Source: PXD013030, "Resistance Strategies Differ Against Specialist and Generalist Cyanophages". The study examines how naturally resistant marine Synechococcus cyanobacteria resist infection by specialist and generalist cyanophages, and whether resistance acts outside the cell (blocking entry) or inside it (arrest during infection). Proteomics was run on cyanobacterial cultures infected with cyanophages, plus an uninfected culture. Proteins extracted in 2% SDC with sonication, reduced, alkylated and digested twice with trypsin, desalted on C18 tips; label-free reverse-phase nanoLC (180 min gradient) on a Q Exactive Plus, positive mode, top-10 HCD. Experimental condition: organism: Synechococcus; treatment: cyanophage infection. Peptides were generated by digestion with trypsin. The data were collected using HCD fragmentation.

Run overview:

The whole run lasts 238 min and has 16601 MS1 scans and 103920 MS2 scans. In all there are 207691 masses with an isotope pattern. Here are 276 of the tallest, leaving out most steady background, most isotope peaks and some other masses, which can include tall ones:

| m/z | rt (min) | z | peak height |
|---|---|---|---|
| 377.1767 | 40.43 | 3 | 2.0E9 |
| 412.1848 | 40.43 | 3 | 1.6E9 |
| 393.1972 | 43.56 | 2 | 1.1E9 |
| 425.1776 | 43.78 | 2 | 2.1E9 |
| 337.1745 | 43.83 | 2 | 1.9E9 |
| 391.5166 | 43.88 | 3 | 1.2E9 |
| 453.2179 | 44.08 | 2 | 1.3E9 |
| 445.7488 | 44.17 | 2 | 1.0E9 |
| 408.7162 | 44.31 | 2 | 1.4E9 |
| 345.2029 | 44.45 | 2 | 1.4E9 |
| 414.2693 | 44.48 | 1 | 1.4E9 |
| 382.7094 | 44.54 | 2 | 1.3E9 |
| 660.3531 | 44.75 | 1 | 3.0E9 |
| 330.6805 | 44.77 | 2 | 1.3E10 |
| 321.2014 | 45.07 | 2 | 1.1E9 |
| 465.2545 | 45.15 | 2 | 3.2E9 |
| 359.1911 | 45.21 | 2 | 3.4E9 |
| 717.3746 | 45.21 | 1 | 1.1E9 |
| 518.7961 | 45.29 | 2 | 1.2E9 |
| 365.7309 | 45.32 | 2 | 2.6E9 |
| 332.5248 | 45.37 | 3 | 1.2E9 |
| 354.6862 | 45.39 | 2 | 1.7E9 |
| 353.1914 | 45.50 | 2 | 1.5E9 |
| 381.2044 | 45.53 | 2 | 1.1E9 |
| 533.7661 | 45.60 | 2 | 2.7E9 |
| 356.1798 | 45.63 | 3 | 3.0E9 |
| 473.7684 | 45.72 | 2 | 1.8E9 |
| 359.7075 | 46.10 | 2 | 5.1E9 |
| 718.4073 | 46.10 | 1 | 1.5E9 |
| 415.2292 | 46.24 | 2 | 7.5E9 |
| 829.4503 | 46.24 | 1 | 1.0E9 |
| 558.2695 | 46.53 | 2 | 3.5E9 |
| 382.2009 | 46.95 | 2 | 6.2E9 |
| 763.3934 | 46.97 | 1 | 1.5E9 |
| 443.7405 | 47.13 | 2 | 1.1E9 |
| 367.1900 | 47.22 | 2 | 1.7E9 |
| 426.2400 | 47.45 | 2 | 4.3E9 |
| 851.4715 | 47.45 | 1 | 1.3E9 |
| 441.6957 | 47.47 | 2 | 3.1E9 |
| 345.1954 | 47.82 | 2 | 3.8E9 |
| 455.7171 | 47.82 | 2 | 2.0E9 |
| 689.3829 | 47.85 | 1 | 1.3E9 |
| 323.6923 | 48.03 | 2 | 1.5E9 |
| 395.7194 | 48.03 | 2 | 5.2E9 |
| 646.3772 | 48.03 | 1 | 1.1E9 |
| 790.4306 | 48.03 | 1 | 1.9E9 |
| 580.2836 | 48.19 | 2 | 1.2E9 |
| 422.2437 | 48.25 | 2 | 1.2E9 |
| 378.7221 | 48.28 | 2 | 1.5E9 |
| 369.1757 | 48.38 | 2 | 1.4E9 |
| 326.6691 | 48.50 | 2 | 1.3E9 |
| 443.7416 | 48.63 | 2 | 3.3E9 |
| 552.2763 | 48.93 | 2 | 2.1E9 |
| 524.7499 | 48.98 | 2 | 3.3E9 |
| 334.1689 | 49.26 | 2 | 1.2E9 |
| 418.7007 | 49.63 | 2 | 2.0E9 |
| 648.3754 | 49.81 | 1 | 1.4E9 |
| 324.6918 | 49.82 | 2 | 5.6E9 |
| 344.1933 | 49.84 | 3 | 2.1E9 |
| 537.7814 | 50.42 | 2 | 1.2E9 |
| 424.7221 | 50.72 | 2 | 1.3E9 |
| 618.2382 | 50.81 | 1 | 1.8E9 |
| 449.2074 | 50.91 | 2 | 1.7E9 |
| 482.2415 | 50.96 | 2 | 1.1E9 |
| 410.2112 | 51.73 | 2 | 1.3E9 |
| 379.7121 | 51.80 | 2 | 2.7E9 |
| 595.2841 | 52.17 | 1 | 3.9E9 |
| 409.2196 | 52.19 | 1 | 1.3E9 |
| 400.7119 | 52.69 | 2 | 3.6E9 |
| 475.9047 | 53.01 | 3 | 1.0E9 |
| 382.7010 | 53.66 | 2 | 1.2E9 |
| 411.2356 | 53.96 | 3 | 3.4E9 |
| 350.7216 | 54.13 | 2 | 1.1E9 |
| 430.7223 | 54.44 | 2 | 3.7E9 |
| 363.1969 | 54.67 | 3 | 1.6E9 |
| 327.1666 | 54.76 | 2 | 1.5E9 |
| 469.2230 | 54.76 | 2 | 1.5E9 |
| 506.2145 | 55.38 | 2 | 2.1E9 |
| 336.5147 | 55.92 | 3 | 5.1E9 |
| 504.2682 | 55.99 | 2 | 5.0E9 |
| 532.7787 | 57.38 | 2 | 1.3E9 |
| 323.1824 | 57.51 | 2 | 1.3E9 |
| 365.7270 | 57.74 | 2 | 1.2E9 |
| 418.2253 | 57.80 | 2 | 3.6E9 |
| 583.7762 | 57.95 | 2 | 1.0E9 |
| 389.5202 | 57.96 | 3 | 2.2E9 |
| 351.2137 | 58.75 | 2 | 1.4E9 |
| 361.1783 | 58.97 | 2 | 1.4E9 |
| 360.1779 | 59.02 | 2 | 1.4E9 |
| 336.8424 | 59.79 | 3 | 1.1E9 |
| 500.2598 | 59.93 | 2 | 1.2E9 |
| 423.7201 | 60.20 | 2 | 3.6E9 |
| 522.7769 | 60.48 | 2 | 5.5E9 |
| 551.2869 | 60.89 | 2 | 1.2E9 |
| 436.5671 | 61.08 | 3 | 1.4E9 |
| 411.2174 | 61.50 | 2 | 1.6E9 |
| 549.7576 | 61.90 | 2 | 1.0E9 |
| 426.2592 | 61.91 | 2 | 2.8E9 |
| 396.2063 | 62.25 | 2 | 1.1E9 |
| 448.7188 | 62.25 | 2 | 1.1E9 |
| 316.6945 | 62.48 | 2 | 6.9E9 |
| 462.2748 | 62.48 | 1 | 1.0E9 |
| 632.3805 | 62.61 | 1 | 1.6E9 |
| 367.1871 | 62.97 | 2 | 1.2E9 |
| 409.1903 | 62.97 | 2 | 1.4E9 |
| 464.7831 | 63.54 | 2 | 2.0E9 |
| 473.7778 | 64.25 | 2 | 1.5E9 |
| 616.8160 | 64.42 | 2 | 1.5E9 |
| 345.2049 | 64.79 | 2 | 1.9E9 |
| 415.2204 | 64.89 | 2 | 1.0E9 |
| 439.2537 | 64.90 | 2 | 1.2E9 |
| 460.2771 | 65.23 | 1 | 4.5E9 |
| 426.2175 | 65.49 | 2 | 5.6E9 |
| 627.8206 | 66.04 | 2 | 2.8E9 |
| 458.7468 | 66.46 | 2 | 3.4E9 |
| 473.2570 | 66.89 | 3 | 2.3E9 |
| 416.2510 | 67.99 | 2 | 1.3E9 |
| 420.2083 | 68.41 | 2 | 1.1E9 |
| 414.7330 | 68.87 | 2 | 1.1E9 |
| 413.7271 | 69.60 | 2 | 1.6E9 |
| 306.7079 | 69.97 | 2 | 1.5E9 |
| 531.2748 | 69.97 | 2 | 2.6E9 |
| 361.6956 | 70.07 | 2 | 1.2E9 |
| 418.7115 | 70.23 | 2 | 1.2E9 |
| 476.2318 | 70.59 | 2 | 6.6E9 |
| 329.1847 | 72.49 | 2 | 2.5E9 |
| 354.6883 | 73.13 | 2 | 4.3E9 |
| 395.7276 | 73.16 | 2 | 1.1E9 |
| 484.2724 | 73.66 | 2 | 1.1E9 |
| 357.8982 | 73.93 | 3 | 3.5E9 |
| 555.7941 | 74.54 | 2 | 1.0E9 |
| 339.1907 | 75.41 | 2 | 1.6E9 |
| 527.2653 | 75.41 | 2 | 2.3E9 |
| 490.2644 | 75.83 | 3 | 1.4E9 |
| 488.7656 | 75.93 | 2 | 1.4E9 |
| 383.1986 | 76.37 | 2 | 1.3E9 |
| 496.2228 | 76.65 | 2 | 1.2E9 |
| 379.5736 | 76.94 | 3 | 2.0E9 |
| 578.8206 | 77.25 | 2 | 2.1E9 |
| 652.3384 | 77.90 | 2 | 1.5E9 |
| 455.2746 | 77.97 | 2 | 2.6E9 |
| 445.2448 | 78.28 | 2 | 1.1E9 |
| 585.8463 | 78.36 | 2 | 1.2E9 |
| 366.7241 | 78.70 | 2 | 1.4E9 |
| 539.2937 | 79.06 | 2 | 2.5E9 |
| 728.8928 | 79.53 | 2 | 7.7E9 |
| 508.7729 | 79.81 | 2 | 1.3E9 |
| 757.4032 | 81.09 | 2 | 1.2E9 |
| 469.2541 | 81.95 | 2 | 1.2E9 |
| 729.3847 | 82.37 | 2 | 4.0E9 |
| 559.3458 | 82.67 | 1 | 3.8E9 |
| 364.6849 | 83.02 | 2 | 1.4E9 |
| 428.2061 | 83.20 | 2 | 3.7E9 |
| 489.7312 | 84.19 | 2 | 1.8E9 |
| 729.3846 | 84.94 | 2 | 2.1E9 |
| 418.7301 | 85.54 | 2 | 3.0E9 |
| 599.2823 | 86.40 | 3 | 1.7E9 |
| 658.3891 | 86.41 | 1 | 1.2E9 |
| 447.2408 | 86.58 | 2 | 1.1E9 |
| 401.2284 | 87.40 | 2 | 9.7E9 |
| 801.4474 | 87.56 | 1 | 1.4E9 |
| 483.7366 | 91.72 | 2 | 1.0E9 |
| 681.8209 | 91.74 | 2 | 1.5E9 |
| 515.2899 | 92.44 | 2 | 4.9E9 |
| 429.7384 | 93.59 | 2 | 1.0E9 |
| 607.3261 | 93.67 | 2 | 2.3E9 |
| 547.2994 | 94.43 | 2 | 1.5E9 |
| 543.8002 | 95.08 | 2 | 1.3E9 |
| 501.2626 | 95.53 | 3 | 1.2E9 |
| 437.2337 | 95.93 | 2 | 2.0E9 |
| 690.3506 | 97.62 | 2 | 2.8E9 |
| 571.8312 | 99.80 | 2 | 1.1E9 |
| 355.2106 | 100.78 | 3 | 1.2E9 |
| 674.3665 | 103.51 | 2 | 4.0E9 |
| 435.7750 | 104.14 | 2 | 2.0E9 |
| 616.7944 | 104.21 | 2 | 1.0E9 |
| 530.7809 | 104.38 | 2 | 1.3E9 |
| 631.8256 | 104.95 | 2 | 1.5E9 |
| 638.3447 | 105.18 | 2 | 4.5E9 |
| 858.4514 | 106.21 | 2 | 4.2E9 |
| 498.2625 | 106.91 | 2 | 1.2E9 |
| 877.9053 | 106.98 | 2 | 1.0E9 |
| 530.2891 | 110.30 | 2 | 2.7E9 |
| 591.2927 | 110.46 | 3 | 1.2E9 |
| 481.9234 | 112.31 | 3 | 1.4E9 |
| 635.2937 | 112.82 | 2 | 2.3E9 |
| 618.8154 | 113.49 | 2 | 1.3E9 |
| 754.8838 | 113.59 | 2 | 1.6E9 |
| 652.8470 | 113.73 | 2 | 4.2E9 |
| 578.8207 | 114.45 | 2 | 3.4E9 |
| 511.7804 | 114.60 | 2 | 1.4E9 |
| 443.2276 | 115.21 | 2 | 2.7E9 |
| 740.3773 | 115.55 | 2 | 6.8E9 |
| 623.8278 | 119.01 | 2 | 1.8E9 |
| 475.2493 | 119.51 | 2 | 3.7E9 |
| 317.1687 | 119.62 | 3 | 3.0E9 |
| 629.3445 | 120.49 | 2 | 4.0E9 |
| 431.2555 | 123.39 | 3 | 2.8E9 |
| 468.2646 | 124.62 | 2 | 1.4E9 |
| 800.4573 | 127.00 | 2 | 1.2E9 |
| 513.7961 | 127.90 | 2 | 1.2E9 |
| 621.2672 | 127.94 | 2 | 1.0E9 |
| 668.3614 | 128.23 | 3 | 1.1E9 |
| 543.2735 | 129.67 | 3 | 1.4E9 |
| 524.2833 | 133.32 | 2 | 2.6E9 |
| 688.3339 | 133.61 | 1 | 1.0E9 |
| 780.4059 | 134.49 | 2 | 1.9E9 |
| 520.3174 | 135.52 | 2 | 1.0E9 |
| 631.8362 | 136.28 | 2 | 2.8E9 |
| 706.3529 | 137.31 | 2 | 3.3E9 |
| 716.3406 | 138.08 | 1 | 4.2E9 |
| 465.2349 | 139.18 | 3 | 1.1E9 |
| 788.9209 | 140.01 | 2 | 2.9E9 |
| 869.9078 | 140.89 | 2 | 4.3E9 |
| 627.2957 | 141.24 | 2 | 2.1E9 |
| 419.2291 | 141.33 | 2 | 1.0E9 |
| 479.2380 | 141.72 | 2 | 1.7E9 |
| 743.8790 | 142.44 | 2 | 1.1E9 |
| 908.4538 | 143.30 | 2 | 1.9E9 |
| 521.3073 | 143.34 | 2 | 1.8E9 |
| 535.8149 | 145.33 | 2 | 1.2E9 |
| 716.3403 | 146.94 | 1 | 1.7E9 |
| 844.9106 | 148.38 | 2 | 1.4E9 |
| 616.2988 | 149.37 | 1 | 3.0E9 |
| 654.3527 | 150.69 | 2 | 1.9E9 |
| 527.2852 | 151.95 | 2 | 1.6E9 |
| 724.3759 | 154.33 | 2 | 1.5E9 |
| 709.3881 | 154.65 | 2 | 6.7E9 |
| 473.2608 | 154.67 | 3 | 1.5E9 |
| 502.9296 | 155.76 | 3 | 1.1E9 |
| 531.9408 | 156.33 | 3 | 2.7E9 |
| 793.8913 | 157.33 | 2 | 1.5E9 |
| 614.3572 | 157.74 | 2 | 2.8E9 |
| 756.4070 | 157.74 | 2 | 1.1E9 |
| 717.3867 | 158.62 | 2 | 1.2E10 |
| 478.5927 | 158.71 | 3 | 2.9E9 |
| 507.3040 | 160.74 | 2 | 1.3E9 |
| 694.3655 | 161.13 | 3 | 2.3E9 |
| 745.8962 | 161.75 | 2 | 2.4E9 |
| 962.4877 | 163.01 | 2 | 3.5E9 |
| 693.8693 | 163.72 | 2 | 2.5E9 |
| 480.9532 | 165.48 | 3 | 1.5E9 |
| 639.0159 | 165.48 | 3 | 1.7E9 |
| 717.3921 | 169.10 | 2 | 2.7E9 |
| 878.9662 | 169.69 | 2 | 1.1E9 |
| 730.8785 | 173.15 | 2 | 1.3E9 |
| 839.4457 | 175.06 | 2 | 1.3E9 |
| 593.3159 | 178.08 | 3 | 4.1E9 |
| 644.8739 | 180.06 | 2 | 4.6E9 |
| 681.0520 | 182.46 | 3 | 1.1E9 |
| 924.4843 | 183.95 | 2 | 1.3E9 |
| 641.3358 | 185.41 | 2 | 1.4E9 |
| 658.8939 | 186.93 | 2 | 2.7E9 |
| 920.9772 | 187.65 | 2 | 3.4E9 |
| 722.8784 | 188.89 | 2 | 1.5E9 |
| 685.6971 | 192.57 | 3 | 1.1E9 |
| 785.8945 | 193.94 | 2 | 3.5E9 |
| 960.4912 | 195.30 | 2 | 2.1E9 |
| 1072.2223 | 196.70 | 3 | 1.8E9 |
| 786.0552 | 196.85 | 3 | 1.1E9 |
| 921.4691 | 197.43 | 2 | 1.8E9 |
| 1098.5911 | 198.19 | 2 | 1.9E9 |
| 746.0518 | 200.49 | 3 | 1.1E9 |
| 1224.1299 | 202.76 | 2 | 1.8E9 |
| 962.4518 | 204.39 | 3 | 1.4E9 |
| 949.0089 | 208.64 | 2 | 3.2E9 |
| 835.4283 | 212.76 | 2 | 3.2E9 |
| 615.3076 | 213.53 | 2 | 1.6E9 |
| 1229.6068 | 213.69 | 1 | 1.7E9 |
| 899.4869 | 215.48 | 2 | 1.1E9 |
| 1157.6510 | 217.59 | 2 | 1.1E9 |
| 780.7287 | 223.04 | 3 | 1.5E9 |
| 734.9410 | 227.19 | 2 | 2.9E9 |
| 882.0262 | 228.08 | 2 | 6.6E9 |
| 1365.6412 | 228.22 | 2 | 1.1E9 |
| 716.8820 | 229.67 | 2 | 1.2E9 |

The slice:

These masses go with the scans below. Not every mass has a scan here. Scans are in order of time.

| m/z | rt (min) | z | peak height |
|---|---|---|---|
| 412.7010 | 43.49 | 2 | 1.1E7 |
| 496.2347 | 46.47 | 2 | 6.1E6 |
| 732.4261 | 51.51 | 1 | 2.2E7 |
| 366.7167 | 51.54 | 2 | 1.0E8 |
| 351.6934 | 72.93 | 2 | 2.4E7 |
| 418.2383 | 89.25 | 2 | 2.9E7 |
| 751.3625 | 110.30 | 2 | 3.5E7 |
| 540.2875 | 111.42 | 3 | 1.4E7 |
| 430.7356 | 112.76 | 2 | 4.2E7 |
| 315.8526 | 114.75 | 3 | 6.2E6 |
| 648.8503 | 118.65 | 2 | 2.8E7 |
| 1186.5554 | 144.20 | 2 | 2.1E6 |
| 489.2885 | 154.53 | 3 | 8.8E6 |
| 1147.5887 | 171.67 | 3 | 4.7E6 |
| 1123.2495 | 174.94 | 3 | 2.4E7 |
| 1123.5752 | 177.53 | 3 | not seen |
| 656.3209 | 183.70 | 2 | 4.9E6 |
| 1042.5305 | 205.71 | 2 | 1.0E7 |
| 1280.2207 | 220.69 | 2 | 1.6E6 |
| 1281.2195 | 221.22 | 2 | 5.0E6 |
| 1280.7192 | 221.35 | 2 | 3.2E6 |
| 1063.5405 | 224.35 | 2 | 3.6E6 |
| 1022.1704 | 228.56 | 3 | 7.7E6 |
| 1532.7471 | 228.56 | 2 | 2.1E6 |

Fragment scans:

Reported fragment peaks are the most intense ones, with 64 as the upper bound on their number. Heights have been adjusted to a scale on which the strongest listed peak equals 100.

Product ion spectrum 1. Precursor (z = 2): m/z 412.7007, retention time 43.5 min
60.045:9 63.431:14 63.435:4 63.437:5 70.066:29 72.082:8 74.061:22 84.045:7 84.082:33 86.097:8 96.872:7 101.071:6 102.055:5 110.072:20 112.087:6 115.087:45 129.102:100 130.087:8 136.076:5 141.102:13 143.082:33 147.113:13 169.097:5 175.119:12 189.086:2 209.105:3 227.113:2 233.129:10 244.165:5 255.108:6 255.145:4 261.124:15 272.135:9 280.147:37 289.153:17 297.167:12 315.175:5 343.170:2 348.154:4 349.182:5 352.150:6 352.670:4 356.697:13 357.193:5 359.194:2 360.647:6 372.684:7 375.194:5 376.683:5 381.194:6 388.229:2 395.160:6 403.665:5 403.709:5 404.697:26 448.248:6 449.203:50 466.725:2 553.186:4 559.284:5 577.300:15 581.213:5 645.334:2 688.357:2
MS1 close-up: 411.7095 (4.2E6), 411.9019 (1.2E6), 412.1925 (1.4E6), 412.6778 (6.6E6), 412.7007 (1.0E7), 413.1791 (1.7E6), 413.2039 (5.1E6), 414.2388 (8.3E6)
Labelled peaks:
175.119 y1
375.194 y3
577.300 y5
289.153 y5^2
348.154 b3
449.203 b4
357.193 y3-H2O
559.284 y5-H2O
280.147 y5-H2O^2
72.082 imm(V)
74.061 imm(T)
84.045 imm(E-H2O)
102.055 imm(E)
112.087 imm(R-NH3)
Hits:
- M(+15.99)VTTAER selected as M+1 (0.65)

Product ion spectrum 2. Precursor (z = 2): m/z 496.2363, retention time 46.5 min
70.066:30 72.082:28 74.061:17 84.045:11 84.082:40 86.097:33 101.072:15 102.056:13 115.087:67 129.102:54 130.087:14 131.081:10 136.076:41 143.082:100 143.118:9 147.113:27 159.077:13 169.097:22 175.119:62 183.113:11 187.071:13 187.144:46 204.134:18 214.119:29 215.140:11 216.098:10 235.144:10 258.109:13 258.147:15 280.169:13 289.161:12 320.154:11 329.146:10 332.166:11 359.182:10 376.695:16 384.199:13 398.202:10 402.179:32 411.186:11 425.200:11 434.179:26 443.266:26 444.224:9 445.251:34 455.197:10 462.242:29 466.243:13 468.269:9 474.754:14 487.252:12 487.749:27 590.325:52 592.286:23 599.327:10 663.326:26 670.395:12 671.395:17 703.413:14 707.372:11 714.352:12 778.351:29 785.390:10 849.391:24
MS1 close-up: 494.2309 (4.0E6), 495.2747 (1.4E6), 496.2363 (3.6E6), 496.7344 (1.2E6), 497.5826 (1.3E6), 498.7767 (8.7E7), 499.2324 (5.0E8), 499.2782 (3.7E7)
Labelled peaks:
175.119 y1
289.161 y2
445.251 y4
592.286 y5
663.326 y6
332.166 y6^2
778.351 y7
849.391 y8
425.200 y8^2
143.082 b2
214.119 b3
329.146 b4
599.327 y6-CH4SO
714.352 y7-CH4SO
785.390 y8-CH4SO
115.087 a2
258.109 int(AAD)
72.082 imm(V)
Hits:
- AAADAM(+15.99)GVNR (0.99)

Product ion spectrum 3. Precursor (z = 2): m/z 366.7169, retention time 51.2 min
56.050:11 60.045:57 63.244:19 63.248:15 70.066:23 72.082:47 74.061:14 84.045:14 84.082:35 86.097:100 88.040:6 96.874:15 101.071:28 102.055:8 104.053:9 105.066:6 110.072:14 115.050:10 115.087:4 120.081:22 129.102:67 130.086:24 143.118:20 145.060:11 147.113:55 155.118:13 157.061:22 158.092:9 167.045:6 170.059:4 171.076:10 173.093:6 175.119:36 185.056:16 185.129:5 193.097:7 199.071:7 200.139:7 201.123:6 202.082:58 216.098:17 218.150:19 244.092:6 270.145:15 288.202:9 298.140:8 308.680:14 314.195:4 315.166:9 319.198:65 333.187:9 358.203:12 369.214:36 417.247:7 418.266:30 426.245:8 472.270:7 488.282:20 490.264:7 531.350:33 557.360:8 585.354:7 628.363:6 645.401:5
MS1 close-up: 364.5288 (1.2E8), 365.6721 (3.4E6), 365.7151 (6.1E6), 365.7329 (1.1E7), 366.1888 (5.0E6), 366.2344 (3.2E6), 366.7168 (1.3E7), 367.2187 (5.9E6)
Labelled peaks:
147.113 y1
218.150 y2
319.198 y3
418.266 y4
531.350 y5
202.082 b2
315.166 b3
129.102 y1-H2O
130.086 y1-NH3
200.139 y2-H2O
201.123 y2-NH3
628.363 y6-NH3
314.195 y6-H2O^2
185.056 b2-NH3
298.140 b3-NH3
60.045 a1
358.203 precursor-NH3^2
173.093 int(TA)
72.082 imm(V)
74.061 imm(T)
84.082 imm(K-NH3)
86.097 imm(L/I)
Hits:
- SNLVTAK (0.99)

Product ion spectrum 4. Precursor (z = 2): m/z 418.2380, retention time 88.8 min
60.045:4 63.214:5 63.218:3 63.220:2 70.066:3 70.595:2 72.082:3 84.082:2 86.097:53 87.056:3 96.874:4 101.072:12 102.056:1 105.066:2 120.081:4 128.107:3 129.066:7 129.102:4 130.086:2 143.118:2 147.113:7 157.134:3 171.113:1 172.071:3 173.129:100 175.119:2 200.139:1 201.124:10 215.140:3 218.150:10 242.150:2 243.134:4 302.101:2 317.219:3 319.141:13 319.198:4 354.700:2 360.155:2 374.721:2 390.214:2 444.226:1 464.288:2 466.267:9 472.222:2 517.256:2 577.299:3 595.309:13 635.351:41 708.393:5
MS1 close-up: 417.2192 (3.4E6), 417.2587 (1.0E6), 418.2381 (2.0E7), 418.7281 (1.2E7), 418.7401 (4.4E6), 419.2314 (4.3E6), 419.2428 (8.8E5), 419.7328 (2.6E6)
Labelled peaks:
147.113 y1
218.150 y2
317.219 y3
464.288 y4
635.351 y6
374.721 y7^2
201.124 b2
129.102 y1-H2O
130.086 y1-NH3
200.139 y2-H2O
60.045 a1
173.129 a2
143.118 int(IG-CO)
171.113 int(IG)
172.071 int(GN)
319.141 int(GNF)
72.082 imm(V)
84.082 imm(K-NH3)
86.097 imm(L/I)
87.056 imm(N)
120.081 imm(F)
Hits:
- SIGNFVAK (0.99)

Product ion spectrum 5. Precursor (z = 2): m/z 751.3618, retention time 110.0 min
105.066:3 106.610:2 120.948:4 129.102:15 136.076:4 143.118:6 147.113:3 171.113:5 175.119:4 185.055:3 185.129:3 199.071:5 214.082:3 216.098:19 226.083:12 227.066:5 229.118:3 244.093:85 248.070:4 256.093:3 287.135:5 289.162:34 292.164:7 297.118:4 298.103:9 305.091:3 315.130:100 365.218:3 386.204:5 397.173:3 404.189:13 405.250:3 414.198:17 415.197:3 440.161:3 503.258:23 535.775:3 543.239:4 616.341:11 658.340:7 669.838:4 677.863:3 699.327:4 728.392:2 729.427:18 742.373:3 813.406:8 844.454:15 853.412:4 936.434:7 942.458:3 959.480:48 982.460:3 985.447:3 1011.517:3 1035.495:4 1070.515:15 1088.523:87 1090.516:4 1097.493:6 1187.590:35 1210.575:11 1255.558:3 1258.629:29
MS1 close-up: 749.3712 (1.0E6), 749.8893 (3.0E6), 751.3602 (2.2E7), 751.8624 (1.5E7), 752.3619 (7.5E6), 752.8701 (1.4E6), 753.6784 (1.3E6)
Labelled peaks: none
Hits: none found

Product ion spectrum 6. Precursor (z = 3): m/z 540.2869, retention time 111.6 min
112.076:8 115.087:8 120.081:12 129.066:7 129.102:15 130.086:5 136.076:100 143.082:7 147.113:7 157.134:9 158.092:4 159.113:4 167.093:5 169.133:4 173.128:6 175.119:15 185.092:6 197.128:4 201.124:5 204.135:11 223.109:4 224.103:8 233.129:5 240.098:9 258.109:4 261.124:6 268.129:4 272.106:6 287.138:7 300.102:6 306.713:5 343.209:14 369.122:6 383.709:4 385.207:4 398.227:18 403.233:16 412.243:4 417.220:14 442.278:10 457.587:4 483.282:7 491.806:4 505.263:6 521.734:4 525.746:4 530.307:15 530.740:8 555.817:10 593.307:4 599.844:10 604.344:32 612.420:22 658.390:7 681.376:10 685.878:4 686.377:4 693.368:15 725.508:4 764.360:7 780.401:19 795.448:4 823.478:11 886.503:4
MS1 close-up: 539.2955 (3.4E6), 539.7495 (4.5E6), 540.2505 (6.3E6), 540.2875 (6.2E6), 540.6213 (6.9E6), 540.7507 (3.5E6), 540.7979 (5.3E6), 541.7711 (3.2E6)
Labelled peaks:
175.119 y1
612.420 y5
306.713 y5^2
725.508 y6
491.806 y8^2
599.844 y10^2
681.376 y11^2
258.109 b2
158.092 y1-NH3
240.098 b2-H2O
136.076 imm(Y)
Hits:
- EQYSEEQLPVIKR (0.99)

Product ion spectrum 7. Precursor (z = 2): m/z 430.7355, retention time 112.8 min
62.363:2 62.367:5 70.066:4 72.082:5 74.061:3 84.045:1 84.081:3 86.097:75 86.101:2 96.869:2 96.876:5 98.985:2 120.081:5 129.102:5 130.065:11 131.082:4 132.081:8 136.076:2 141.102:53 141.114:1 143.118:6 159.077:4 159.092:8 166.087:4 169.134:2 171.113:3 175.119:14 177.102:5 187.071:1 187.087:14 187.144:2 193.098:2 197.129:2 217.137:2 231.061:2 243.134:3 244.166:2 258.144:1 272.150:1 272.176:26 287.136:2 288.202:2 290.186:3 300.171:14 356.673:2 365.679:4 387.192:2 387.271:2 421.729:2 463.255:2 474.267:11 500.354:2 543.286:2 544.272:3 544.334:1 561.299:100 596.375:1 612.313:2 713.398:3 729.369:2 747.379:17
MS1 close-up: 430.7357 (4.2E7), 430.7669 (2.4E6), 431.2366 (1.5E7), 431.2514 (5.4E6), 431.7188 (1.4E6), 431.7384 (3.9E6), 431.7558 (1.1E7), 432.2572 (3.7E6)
Labelled peaks:
175.119 y1
474.267 y4
561.299 y5
747.379 y6
300.171 b2
287.136 y2-NH3
543.286 y5-H2O
544.272 y5-NH3
272.150 y5-H2O^2
729.369 y6-H2O
365.679 y6-NH3^2
272.176 a2
421.729 precursor-H2O^2
143.118 int(GL-CO)
171.113 int(GL)
243.134 int(LE)
258.144 int(SGL)
84.045 imm(E-H2O)
86.097 imm(L/I)
159.092 imm(W)
Hits:
- LWSGLER (0.95)

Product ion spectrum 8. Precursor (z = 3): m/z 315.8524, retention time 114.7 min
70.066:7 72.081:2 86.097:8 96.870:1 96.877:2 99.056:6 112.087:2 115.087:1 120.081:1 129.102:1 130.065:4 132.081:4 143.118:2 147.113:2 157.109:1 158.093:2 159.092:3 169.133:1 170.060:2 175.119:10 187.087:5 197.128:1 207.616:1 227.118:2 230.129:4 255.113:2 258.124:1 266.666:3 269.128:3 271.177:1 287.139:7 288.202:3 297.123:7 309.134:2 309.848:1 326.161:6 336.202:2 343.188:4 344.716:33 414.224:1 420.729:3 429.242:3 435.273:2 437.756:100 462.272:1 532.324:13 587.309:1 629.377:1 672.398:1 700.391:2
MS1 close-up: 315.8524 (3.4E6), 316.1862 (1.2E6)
Labelled peaks:
175.119 y1
288.202 y2
435.273 y3
532.324 y4
266.666 y4^2
344.716 y5^2
437.756 y6^2
258.124 b2
414.224 b3
207.616 b3^2
157.109 y1-H2O
158.093 y1-NH3
271.177 y2-NH3
336.202 y5-NH3^2
429.242 y6-NH3^2
230.129 a2
309.848 precursor-H2O^3
343.188 int(WR)
587.309 int(WRPF)
70.066 imm(P)
86.097 imm(L/I)
112.087 imm(R-NH3)
120.081 imm(F)
159.092 imm(W)
Hits:
- AWRPFLR (0.99)

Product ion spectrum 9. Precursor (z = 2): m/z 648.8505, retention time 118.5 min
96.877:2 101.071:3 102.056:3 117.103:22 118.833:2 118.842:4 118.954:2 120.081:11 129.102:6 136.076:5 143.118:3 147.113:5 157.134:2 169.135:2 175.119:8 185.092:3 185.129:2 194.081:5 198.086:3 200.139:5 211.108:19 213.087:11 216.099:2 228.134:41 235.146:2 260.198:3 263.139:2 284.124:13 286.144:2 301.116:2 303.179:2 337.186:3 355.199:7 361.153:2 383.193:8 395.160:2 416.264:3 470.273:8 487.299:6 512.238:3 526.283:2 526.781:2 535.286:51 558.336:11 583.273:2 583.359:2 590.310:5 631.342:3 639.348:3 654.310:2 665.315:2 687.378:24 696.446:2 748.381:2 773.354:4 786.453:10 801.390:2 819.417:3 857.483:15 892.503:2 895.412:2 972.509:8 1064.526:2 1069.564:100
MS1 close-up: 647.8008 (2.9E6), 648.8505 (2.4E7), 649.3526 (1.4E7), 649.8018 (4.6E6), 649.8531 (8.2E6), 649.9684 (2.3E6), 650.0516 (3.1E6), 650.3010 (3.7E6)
Labelled peaks:
175.119 y1
303.179 y2
416.264 y3
487.299 y4
558.336 y5
687.378 y6
786.453 y7
857.483 y8
972.509 y9
1069.564 y10
535.286 y10^2
228.134 b2
470.273 y4-NH3
526.283 y10-H2O^2
590.310 y11-H2O^2
211.108 b2-NH3
200.139 a2
157.134 int(AI-CO)
185.092 int(PD-CO)
185.129 int(AI)
213.087 int(PD)
284.124 int(PDA)
383.193 int(PDAV)
512.238 int(PDAVE)
583.273 int(PDAVEA)
101.071 imm(Q)
102.056 imm(E)
526.781 y10-H2O^2 isotope
Hits:
- VQPDAVEAAIQR (0.99)

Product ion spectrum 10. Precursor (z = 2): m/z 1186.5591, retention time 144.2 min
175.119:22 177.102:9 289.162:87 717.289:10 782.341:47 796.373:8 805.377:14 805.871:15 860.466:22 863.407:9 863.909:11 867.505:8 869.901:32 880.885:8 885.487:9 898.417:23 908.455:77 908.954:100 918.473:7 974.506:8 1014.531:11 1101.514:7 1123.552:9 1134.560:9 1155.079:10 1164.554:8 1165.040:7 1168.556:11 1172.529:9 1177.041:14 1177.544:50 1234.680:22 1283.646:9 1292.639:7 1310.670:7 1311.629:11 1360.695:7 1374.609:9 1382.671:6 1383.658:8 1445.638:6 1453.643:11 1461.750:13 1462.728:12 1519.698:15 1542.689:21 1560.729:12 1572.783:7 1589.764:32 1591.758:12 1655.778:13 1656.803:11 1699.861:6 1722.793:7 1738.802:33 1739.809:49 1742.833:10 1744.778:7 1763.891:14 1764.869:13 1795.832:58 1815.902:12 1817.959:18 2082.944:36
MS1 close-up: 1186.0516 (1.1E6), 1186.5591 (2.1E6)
Labelled peaks:
175.119 y1
289.162 y2
782.341 y6
1453.643 y12
805.377 y13^2
1738.802 y14
869.901 y14^2
918.473 b8
1589.764 b14
2082.944 b18
1591.758 y13-H2O
796.373 y13-H2O^2
1177.041 precursor-H2O^2
1177.544 precursor-NH3^2
1739.809 y14 isotope
Hits:
- GILGYEERPLVSC(+57.02)DYTNDNR selected as M+1 (0.90)

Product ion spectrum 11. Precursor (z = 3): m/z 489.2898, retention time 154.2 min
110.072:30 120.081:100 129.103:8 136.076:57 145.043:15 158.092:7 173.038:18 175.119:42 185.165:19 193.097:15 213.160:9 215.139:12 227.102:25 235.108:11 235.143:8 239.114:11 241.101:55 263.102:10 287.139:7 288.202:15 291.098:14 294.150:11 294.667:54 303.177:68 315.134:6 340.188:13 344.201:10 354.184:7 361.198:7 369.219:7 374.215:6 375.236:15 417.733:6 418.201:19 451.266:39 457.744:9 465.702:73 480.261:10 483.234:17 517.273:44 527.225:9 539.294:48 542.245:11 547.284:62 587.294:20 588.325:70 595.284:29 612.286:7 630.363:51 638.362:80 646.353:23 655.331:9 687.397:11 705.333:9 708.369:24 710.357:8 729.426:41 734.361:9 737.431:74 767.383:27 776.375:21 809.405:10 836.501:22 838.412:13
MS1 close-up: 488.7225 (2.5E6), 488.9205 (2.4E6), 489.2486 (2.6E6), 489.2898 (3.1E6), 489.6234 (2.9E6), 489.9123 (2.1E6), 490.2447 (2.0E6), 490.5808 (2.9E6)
Labelled peaks:
175.119 y1
303.177 y2
418.201 y3
517.273 y4
630.363 y5
729.426 y6
539.294 b4
638.362 b5
737.431 b6
369.219 b6^2
836.501 b7
158.092 y1-NH3
Hits:
- (+57.02)-RLPDVVVLVDQR (0.65)
- RLPD(+57.02)VVVLVDQR (0.10)
Too few site-determining ions to place the modification firmly.

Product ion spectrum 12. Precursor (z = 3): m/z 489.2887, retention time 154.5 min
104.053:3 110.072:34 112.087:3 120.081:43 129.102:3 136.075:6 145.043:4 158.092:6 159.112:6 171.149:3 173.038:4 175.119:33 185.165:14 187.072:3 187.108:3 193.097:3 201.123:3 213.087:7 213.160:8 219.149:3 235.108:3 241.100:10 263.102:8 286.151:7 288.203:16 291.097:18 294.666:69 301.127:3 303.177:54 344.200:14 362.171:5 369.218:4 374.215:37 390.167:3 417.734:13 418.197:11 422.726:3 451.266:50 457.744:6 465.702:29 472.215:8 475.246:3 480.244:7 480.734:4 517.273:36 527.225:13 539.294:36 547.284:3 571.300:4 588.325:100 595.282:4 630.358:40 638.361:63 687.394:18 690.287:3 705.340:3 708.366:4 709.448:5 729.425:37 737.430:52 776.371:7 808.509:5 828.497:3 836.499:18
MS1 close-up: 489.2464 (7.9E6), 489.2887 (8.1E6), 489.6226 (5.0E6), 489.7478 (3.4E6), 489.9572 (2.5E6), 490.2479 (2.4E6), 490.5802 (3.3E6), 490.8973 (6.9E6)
Labelled peaks:
175.119 y1
303.177 y2
517.273 y4
630.358 y5
729.425 y6
828.497 y7
539.294 b4
638.361 b5
737.430 b6
369.218 b6^2
836.499 b7
158.092 y1-NH3
286.151 y2-NH3
808.509 a7
112.087 imm(R-NH3)
Hits:
- (+57.02)-RLPDVVVLVDQR (0.60)
- RLPD(+57.02)VVVLVDQR (0.10)
Too few site-determining ions to place the modification firmly.

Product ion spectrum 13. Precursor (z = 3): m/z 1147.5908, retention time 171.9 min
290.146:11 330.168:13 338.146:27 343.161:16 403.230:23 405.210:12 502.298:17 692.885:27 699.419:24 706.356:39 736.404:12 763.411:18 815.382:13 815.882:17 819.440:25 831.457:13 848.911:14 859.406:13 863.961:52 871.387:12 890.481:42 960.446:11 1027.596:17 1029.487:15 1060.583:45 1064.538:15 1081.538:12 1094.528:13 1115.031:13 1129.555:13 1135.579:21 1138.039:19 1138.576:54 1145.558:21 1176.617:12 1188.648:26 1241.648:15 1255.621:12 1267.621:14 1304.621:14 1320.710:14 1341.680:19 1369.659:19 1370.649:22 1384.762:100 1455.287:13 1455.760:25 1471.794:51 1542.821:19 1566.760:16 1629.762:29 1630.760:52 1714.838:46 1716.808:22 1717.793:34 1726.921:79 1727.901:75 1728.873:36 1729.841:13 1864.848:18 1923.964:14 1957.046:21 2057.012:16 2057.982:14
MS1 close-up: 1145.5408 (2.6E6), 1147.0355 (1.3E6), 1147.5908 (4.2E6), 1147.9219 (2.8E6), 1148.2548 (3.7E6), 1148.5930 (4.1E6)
Labelled peaks:
405.210 y3
706.356 y6
819.440 y7
890.481 y8
1060.583 y10
1188.648 y11
1384.762 y13
692.885 y13^2
1471.794 y14
736.404 y14^2
1542.821 y15
1726.921 y17
863.961 y17^2
960.446 b13
1145.558 b14
1341.680 b16
1714.838 b20
2057.012 b24
763.411 y15-NH3^2
871.387 b12-H2O
848.911 b20-H2O^2
1267.621 b29-NH3^2
343.161 int(P(+15.99)AAS)
Hits:
- SAASGSAGGGSVAK(+57.02)PVSNTAP(+15.99)AASPVQGIALGMIETR (0.40)

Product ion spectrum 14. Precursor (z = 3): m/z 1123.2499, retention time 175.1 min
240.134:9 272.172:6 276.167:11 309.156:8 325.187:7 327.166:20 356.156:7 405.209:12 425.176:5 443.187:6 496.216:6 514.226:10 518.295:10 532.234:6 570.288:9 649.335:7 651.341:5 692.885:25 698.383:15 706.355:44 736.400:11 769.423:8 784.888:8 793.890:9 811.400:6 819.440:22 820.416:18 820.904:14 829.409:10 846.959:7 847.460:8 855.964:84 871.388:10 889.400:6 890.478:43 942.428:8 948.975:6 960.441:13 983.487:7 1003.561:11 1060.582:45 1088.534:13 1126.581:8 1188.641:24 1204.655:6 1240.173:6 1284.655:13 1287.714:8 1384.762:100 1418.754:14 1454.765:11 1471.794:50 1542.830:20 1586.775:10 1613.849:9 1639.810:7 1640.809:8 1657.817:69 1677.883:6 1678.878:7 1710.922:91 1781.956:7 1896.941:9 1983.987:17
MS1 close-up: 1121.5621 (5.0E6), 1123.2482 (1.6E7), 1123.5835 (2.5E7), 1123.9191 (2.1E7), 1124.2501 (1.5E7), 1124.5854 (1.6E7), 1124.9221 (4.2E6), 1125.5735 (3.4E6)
Labelled peaks:
276.167 y2
405.209 y3
518.295 y4
649.335 y5
706.355 y6
819.440 y7
890.478 y8
1003.561 y9
1060.582 y10
1188.641 y11
1287.714 y12
1384.762 y13
692.885 y13^2
1471.794 y14
736.400 y14^2
1542.830 y15
1710.922 y17
855.964 y17^2
1781.956 y18
1204.655 y24^2
1240.173 y25^2
1418.754 y30^2
532.234 b7
889.400 b12
960.441 b13
1088.534 b14
1284.655 b16
1586.775 b19
793.890 b19^2
1657.817 b20
829.409 b20^2
1896.941 b23
948.975 b23^2
1983.987 b24
1454.765 y14-NH3
846.959 y17-H2O^2
356.156 b5-H2O
443.187 b6-H2O
514.226 b7-H2O
871.388 b12-H2O
942.428 b13-H2O
784.888 b19-H2O^2
1639.810 b20-H2O
820.904 b20-NH3^2
983.487 b24-H2O^2
240.134 int(APA)
325.187 int(PVQ)
327.166 int(PAAS)
570.288 int(PVSNTA)
847.460 y17-H2O^2 isotope
1640.809 b20-H2O isotope
Hits:
- SAASGSAGGGSVAKPVSNTAPAASPVQGIALGMIETR (0.99)

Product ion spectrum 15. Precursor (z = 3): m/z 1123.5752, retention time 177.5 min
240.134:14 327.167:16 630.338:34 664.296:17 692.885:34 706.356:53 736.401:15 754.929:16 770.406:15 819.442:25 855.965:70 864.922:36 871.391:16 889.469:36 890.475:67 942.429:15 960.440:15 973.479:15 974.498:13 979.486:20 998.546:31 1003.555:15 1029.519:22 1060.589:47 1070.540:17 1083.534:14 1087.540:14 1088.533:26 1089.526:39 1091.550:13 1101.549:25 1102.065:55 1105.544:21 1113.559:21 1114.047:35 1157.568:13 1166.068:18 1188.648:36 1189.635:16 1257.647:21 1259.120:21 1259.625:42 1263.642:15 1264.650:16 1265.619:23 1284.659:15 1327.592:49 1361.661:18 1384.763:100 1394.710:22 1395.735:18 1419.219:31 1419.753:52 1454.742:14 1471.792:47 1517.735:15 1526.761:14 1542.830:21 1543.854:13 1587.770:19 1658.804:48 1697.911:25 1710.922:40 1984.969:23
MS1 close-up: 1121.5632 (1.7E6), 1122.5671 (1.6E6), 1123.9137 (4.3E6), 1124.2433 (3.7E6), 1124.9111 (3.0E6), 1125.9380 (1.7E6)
Against scan 14, this peptide measures about 0.98 Da heavier. The peaks in common include that scan's y11, y13, y13^2, y14, y14^2, y15, y17 and y17^2. Shifted by that mass: scan 14's b19 to 1587.770, b20 to 1658.804, b24 to 1984.969.
Labelled peaks:
706.356 y6
819.442 y7
890.475 y8
1003.555 y9
1060.589 y10
1188.648 y11
1384.763 y13
692.885 y13^2
1471.792 y14
736.401 y14^2
1542.830 y15
1710.922 y17
855.965 y17^2
1454.742 y31^2
960.440 b13
1088.533 b14
1284.659 b16
1587.770 b19
1658.804 b20
1984.969 b24
871.391 b12-H2O
942.429 b13-H2O
1070.540 b14-H2O
240.134 int(APA)
327.167 int(PAAS)
Hits:
- SAASGSAGGGSVAKPVSN(+0.98)TAPAASPVQGIALGMIETR (0.85)

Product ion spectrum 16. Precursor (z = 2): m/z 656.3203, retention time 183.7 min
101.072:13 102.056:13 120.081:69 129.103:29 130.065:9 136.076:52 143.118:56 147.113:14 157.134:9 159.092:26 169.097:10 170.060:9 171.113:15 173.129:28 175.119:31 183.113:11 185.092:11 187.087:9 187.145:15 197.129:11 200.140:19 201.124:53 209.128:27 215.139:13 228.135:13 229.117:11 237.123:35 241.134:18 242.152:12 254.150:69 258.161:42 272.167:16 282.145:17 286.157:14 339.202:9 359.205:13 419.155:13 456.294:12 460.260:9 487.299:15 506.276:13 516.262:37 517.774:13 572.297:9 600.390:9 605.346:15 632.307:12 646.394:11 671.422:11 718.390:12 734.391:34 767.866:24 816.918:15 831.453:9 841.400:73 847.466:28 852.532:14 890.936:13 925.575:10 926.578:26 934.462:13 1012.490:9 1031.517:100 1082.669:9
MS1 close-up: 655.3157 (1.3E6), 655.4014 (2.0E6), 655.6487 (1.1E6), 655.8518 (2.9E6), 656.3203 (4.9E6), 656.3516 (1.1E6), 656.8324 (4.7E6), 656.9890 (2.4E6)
Labelled peaks:
175.119 y1
506.276 y4
605.346 y5
734.391 y6
847.466 y7
102.056 a1
136.076 imm(Y)
Hits:
- EDGYLEVLMSR (0.90)

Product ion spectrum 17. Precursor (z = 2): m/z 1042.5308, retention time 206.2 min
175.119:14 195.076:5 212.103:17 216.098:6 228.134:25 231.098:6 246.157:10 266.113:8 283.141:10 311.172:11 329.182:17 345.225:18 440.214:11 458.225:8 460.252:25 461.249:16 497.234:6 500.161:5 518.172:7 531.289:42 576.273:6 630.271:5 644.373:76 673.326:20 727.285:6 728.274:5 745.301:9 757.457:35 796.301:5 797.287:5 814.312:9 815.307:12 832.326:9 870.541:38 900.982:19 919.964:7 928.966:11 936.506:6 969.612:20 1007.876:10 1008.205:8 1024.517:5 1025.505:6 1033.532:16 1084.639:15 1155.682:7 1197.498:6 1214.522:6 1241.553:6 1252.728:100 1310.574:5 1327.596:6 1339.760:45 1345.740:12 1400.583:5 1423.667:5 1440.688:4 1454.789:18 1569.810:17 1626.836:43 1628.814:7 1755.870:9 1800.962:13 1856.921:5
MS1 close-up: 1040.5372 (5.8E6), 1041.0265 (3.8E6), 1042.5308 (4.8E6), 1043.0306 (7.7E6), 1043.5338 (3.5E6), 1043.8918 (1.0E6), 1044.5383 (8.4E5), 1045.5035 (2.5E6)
Labelled peaks:
175.119 y1
246.157 y2
345.225 y3
460.252 y4
531.289 y5
644.373 y6
757.457 y7
870.541 y8
969.612 y9
1084.639 y10
1155.682 y11
1252.728 y12
1339.760 y13
1454.789 y14
1569.810 y15
1626.836 y16
1755.870 y17
1856.921 y18
928.966 y18^2
228.134 b2
329.182 b3
458.225 b4
630.271 b6
745.301 b7
832.326 b8
1214.522 b12
1327.596 b13
1440.688 b14
919.964 y18-H2O^2
311.172 b3-H2O
440.214 b4-H2O
497.234 b5-H2O
727.285 b7-H2O
728.274 b7-NH3
815.307 b8-NH3
1197.498 b12-NH3
1310.574 b13-NH3
1423.667 b14-NH3
1033.532 precursor-H2O^2
216.098 int(NT)
231.098 int(TE)
Hits:
- LNTEGDDSPADVLILADVAR (0.99)

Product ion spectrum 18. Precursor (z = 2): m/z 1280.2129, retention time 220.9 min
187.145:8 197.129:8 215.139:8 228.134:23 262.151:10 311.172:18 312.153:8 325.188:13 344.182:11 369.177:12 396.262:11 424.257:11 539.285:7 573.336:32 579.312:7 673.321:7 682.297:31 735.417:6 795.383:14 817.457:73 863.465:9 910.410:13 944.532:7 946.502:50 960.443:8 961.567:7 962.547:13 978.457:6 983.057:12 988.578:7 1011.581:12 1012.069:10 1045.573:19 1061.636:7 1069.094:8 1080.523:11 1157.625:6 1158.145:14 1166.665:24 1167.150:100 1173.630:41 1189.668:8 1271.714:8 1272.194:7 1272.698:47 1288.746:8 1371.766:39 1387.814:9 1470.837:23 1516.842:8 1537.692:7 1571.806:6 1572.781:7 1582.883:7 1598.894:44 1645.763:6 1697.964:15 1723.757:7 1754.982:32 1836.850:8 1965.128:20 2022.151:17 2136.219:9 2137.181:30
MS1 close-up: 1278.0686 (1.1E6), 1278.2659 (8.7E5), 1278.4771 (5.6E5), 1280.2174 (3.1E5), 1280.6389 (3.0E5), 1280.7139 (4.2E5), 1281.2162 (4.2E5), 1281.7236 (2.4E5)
Labelled peaks:
262.151 y2
573.336 y5
817.457 y7
946.502 y8
1045.573 y9
1173.630 y10
1272.698 y11
1371.766 y12
1470.837 y13
1598.894 y14
1697.964 y15
1754.982 y16
1965.128 y18
983.057 y18^2
2022.151 y19
1011.581 y19^2
1166.665 y22^2
228.134 b2
325.188 b3
424.257 b4
1158.145 y22-NH3^2
944.532 b10-NH3
396.262 a4
1271.714 precursor-NH3^2
187.145 int(TL-CO)
197.129 int(PV)
215.139 int(TL)
311.172 int(NPV)
Hits:
- INPVNGPLGVQVVVQVEPFPTLSR (0.90)

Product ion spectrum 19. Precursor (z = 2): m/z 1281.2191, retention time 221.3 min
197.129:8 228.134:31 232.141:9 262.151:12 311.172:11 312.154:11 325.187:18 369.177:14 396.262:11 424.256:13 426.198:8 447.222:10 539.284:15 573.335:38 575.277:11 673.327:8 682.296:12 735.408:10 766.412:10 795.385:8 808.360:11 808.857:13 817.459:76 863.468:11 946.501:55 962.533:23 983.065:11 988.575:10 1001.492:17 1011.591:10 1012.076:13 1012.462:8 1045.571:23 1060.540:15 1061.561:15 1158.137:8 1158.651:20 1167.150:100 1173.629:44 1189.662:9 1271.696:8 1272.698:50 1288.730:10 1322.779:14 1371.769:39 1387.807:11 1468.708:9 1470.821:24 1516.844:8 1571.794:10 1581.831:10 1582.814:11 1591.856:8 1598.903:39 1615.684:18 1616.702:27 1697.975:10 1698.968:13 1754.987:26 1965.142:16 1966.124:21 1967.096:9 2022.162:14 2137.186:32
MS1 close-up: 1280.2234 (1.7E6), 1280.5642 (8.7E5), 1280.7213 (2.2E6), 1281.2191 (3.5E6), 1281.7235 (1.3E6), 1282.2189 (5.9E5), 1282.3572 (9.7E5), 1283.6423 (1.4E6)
Labelled peaks:
262.151 y2
573.335 y5
817.459 y7
946.501 y8
1045.571 y9
1173.629 y10
1272.698 y11
1371.769 y12
1470.821 y13
1598.903 y14
1697.975 y15
1754.987 y16
1965.142 y18
983.065 y18^2
2022.162 y19
1011.591 y19^2
2137.186 y20
1167.150 y22^2
228.134 b2
325.187 b3
424.256 b4
539.284 b5
863.468 b9
962.533 b10
1189.662 b12
1288.730 b13
1387.807 b14
1158.137 y22-H2O^2
1158.651 y22-NH3^2
396.262 a4
1271.696 precursor-H2O^2
197.129 int(PV)
311.172 int(NPV)
312.154 int(PVN(+0.98))
369.177 int(PVN(+0.98)G)
426.198 int(NPVN(+0.98))
1698.968 y15 isotope
Hits:
- INPVN(+0.98)GPLGVQVVVQVEPFPTLSR selected as M+1 (0.90)

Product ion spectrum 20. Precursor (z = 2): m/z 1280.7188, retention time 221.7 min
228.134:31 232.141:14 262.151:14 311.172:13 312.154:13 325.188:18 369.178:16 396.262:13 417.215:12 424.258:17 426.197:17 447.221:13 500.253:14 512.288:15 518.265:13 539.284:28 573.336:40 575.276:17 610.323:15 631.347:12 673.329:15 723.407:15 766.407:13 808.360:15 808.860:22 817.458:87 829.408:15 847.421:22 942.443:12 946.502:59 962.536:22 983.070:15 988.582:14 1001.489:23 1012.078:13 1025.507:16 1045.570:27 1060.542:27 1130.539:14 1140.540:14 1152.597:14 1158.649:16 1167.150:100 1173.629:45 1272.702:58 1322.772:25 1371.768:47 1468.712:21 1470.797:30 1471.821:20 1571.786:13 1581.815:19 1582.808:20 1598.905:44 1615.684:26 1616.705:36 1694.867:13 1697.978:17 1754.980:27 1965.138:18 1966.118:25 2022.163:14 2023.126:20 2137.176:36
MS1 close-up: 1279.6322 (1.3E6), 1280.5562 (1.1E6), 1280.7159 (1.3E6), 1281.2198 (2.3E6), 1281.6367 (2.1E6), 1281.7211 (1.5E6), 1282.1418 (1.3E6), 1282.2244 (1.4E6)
Relative to scan 18, the neutral mass is about 1.01 Da heavier. Shared peaks include scan 18's y11, y12, y14, y15, y16, y18, y18^2 and y19. Moved by the same mass, divided by the ion's charge: that scan's y22^2 to 1167.150.
Labelled peaks:
262.151 y2
573.336 y5
817.458 y7
946.502 y8
1045.570 y9
1173.629 y10
1272.702 y11
1371.768 y12
1598.905 y14
1697.978 y15
1754.980 y16
1965.138 y18
983.070 y18^2
2022.163 y19
2137.176 y20
1167.150 y22^2
228.134 b2
325.188 b3
424.258 b4
539.284 b5
962.536 b10
1158.649 y22-NH3^2
396.262 a4
311.172 int(NPV)
312.154 int(PVN(+0.98))
369.178 int(PVN(+0.98)G)
426.197 int(NPVN(+0.98))
Hits:
- INPVN(+0.98)GPLGVQVVVQVEPFPTLSR (0.98)

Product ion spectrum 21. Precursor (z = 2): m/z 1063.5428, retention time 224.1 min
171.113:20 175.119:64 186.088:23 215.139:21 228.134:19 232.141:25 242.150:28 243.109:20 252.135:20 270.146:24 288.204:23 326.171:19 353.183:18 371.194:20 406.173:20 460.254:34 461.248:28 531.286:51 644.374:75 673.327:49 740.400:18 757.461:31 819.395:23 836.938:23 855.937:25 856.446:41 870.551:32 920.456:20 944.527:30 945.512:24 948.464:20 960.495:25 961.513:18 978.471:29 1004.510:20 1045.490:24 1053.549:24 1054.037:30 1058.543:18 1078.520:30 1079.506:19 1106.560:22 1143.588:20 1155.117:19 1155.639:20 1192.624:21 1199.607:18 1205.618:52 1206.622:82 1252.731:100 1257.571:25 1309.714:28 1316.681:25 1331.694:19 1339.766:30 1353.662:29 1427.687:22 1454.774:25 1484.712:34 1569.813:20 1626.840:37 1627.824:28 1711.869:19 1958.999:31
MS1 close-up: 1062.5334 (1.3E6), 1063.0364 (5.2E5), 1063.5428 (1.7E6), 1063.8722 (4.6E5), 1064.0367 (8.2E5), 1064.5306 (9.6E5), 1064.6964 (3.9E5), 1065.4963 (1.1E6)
Compared with scan 17, the neutral mass is about 42.02 Da heavier. The peaks in common include scan 17's y5, y6, y7, y8, y12, y13, y15 and y16.
Labelled peaks:
175.119 y1
460.254 y4
531.286 y5
644.374 y6
757.461 y7
870.551 y8
1252.731 y12
1339.766 y13
1569.813 y15
1626.840 y16
270.146 b2
371.194 b3
920.456 y18-NH3^2
252.135 b2-H2O
353.183 b3-H2O
242.150 a2
Hits:
- (+42.01)-LNTEGDDSPADVLILADVAR (0.80)

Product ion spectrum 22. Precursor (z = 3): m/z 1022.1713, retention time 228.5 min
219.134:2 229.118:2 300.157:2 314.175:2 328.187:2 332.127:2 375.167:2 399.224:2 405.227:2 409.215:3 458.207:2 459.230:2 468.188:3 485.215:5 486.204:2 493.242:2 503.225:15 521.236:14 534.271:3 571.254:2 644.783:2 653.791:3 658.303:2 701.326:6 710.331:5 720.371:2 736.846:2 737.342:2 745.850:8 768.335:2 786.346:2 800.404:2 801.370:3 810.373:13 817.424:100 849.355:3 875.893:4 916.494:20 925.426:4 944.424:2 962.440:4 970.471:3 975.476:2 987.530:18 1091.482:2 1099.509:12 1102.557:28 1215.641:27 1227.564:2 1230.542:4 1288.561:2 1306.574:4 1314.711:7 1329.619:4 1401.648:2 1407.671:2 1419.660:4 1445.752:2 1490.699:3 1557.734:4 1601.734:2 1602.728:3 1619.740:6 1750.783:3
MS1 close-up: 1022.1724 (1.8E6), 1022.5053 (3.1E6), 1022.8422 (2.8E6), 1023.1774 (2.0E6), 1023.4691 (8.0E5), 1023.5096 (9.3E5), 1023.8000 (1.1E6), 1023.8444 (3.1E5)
Labelled peaks:
405.227 y3
534.271 y4
720.371 y6
817.424 y7
409.215 y7^2
916.494 y8
987.530 y9
1102.557 y10
1215.641 y11
1314.711 y12
1445.752 y13
521.236 b6
849.355 b9
962.440 b10
1091.482 b11
1306.574 b13
1419.660 b14
1490.699 b15
1619.740 b16
1750.783 b17
800.404 y7-NH3
375.167 b4-H2O
503.225 b6-H2O
944.424 b10-H2O
1288.561 b13-H2O
1401.648 b14-H2O
1601.734 b16-H2O
493.242 a6
229.118 int(ID)
300.157 int(IDA)
328.187 int(VID)
332.127 int(AEM)
399.224 int(VIDA)
459.230 int(MVID)
571.254 int(PC(+57.02)ALE)
1602.728 b16-H2O isotope
Hits:
- GTSFGAPC(+57.02)ALENTLAEMVIDAVPSVEMVR (0.90)

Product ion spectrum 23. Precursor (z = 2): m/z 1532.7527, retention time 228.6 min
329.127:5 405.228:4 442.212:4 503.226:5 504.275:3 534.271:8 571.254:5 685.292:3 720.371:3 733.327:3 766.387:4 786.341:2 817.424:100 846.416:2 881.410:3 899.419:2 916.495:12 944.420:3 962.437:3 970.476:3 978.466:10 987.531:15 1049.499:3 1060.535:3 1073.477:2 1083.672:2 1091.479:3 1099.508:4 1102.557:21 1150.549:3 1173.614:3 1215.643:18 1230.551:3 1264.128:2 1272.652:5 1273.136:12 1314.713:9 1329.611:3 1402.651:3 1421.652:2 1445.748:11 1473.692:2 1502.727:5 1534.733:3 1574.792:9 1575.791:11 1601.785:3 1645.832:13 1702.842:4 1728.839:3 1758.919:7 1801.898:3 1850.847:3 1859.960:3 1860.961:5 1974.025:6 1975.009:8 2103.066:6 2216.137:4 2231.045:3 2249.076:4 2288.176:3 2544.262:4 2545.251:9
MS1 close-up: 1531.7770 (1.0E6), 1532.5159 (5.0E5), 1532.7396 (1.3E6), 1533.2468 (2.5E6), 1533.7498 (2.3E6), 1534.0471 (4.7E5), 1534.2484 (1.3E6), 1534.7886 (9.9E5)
Same neutral mass as scan 22, in a different charge state and at about the same time. The peaks in common include that scan's y6, y7, y8, y9, y10, y11, y12 and y13.
Labelled peaks:
405.228 y3
534.271 y4
720.371 y6
817.424 y7
916.495 y8
987.531 y9
1102.557 y10
1215.643 y11
1314.713 y12
1445.748 y13
1574.792 y14
1645.832 y15
1758.919 y16
1859.960 y17
1974.025 y18
2103.066 y19
2216.137 y20
2544.262 y23
962.437 b10
1091.479 b11
1264.128 y23-NH3^2
503.226 b6-H2O
1073.477 b11-H2O
2231.045 b22-NH3
329.127 int(APC(+57.02))
442.212 int(PC(+57.02)AL)
571.254 int(PC(+57.02)ALE)
1575.791 y14 isotope
1860.961 y17 isotope
2545.251 y23 isotope
Hits:
- GTSFGAPC(+57.02)ALENTLAEMVIDAVPSVEMVR (0.99)

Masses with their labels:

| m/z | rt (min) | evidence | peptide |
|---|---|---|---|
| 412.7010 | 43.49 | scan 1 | M(+15.99)VTTAER selected as M+1 (uncertain) |
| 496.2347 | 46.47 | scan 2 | AAADAM(+15.99)GVNR |
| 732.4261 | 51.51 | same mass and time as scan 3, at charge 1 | SNLVTAK |
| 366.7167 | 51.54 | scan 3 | SNLVTAK |
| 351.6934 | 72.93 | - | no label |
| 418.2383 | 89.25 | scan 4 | SIGNFVAK |
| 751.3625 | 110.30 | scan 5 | no label |
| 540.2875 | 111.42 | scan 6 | EQYSEEQLPVIKR |
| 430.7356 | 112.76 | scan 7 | LWSGLER |
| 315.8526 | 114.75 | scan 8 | AWRPFLR |
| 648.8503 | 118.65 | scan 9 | VQPDAVEAAIQR |
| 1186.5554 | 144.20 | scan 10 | GILGYEERPLVSC(+57.02)DYTNDNR selected as M+1 |
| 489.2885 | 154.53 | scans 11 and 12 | (+57.02)-RLPDVVVLVDQR (uncertain) |
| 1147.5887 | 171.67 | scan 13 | SAASGSAGGGSVAK(+57.02)PVSNTAP(+15.99)AASPVQGIALGMIETR (only a guess) |
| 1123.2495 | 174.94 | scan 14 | SAASGSAGGGSVAKPVSNTAPAASPVQGIALGMIETR |
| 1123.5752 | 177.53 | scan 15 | SAASGSAGGGSVAKPVSN(+0.98)TAPAASPVQGIALGMIETR |
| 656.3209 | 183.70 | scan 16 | EDGYLEVLMSR |
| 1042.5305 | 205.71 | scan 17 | LNTEGDDSPADVLILADVAR |
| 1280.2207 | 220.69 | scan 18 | INPVNGPLGVQVVVQVEPFPTLSR |
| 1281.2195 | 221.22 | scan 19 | INPVN(+0.98)GPLGVQVVVQVEPFPTLSR selected as M+1 |
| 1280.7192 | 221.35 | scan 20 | INPVN(+0.98)GPLGVQVVVQVEPFPTLSR |
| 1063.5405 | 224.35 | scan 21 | (+42.01)-LNTEGDDSPADVLILADVAR (uncertain) |
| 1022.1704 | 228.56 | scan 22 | GTSFGAPC(+57.02)ALENTLAEMVIDAVPSVEMVR |
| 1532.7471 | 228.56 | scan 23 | GTSFGAPC(+57.02)ALENTLAEMVIDAVPSVEMVR |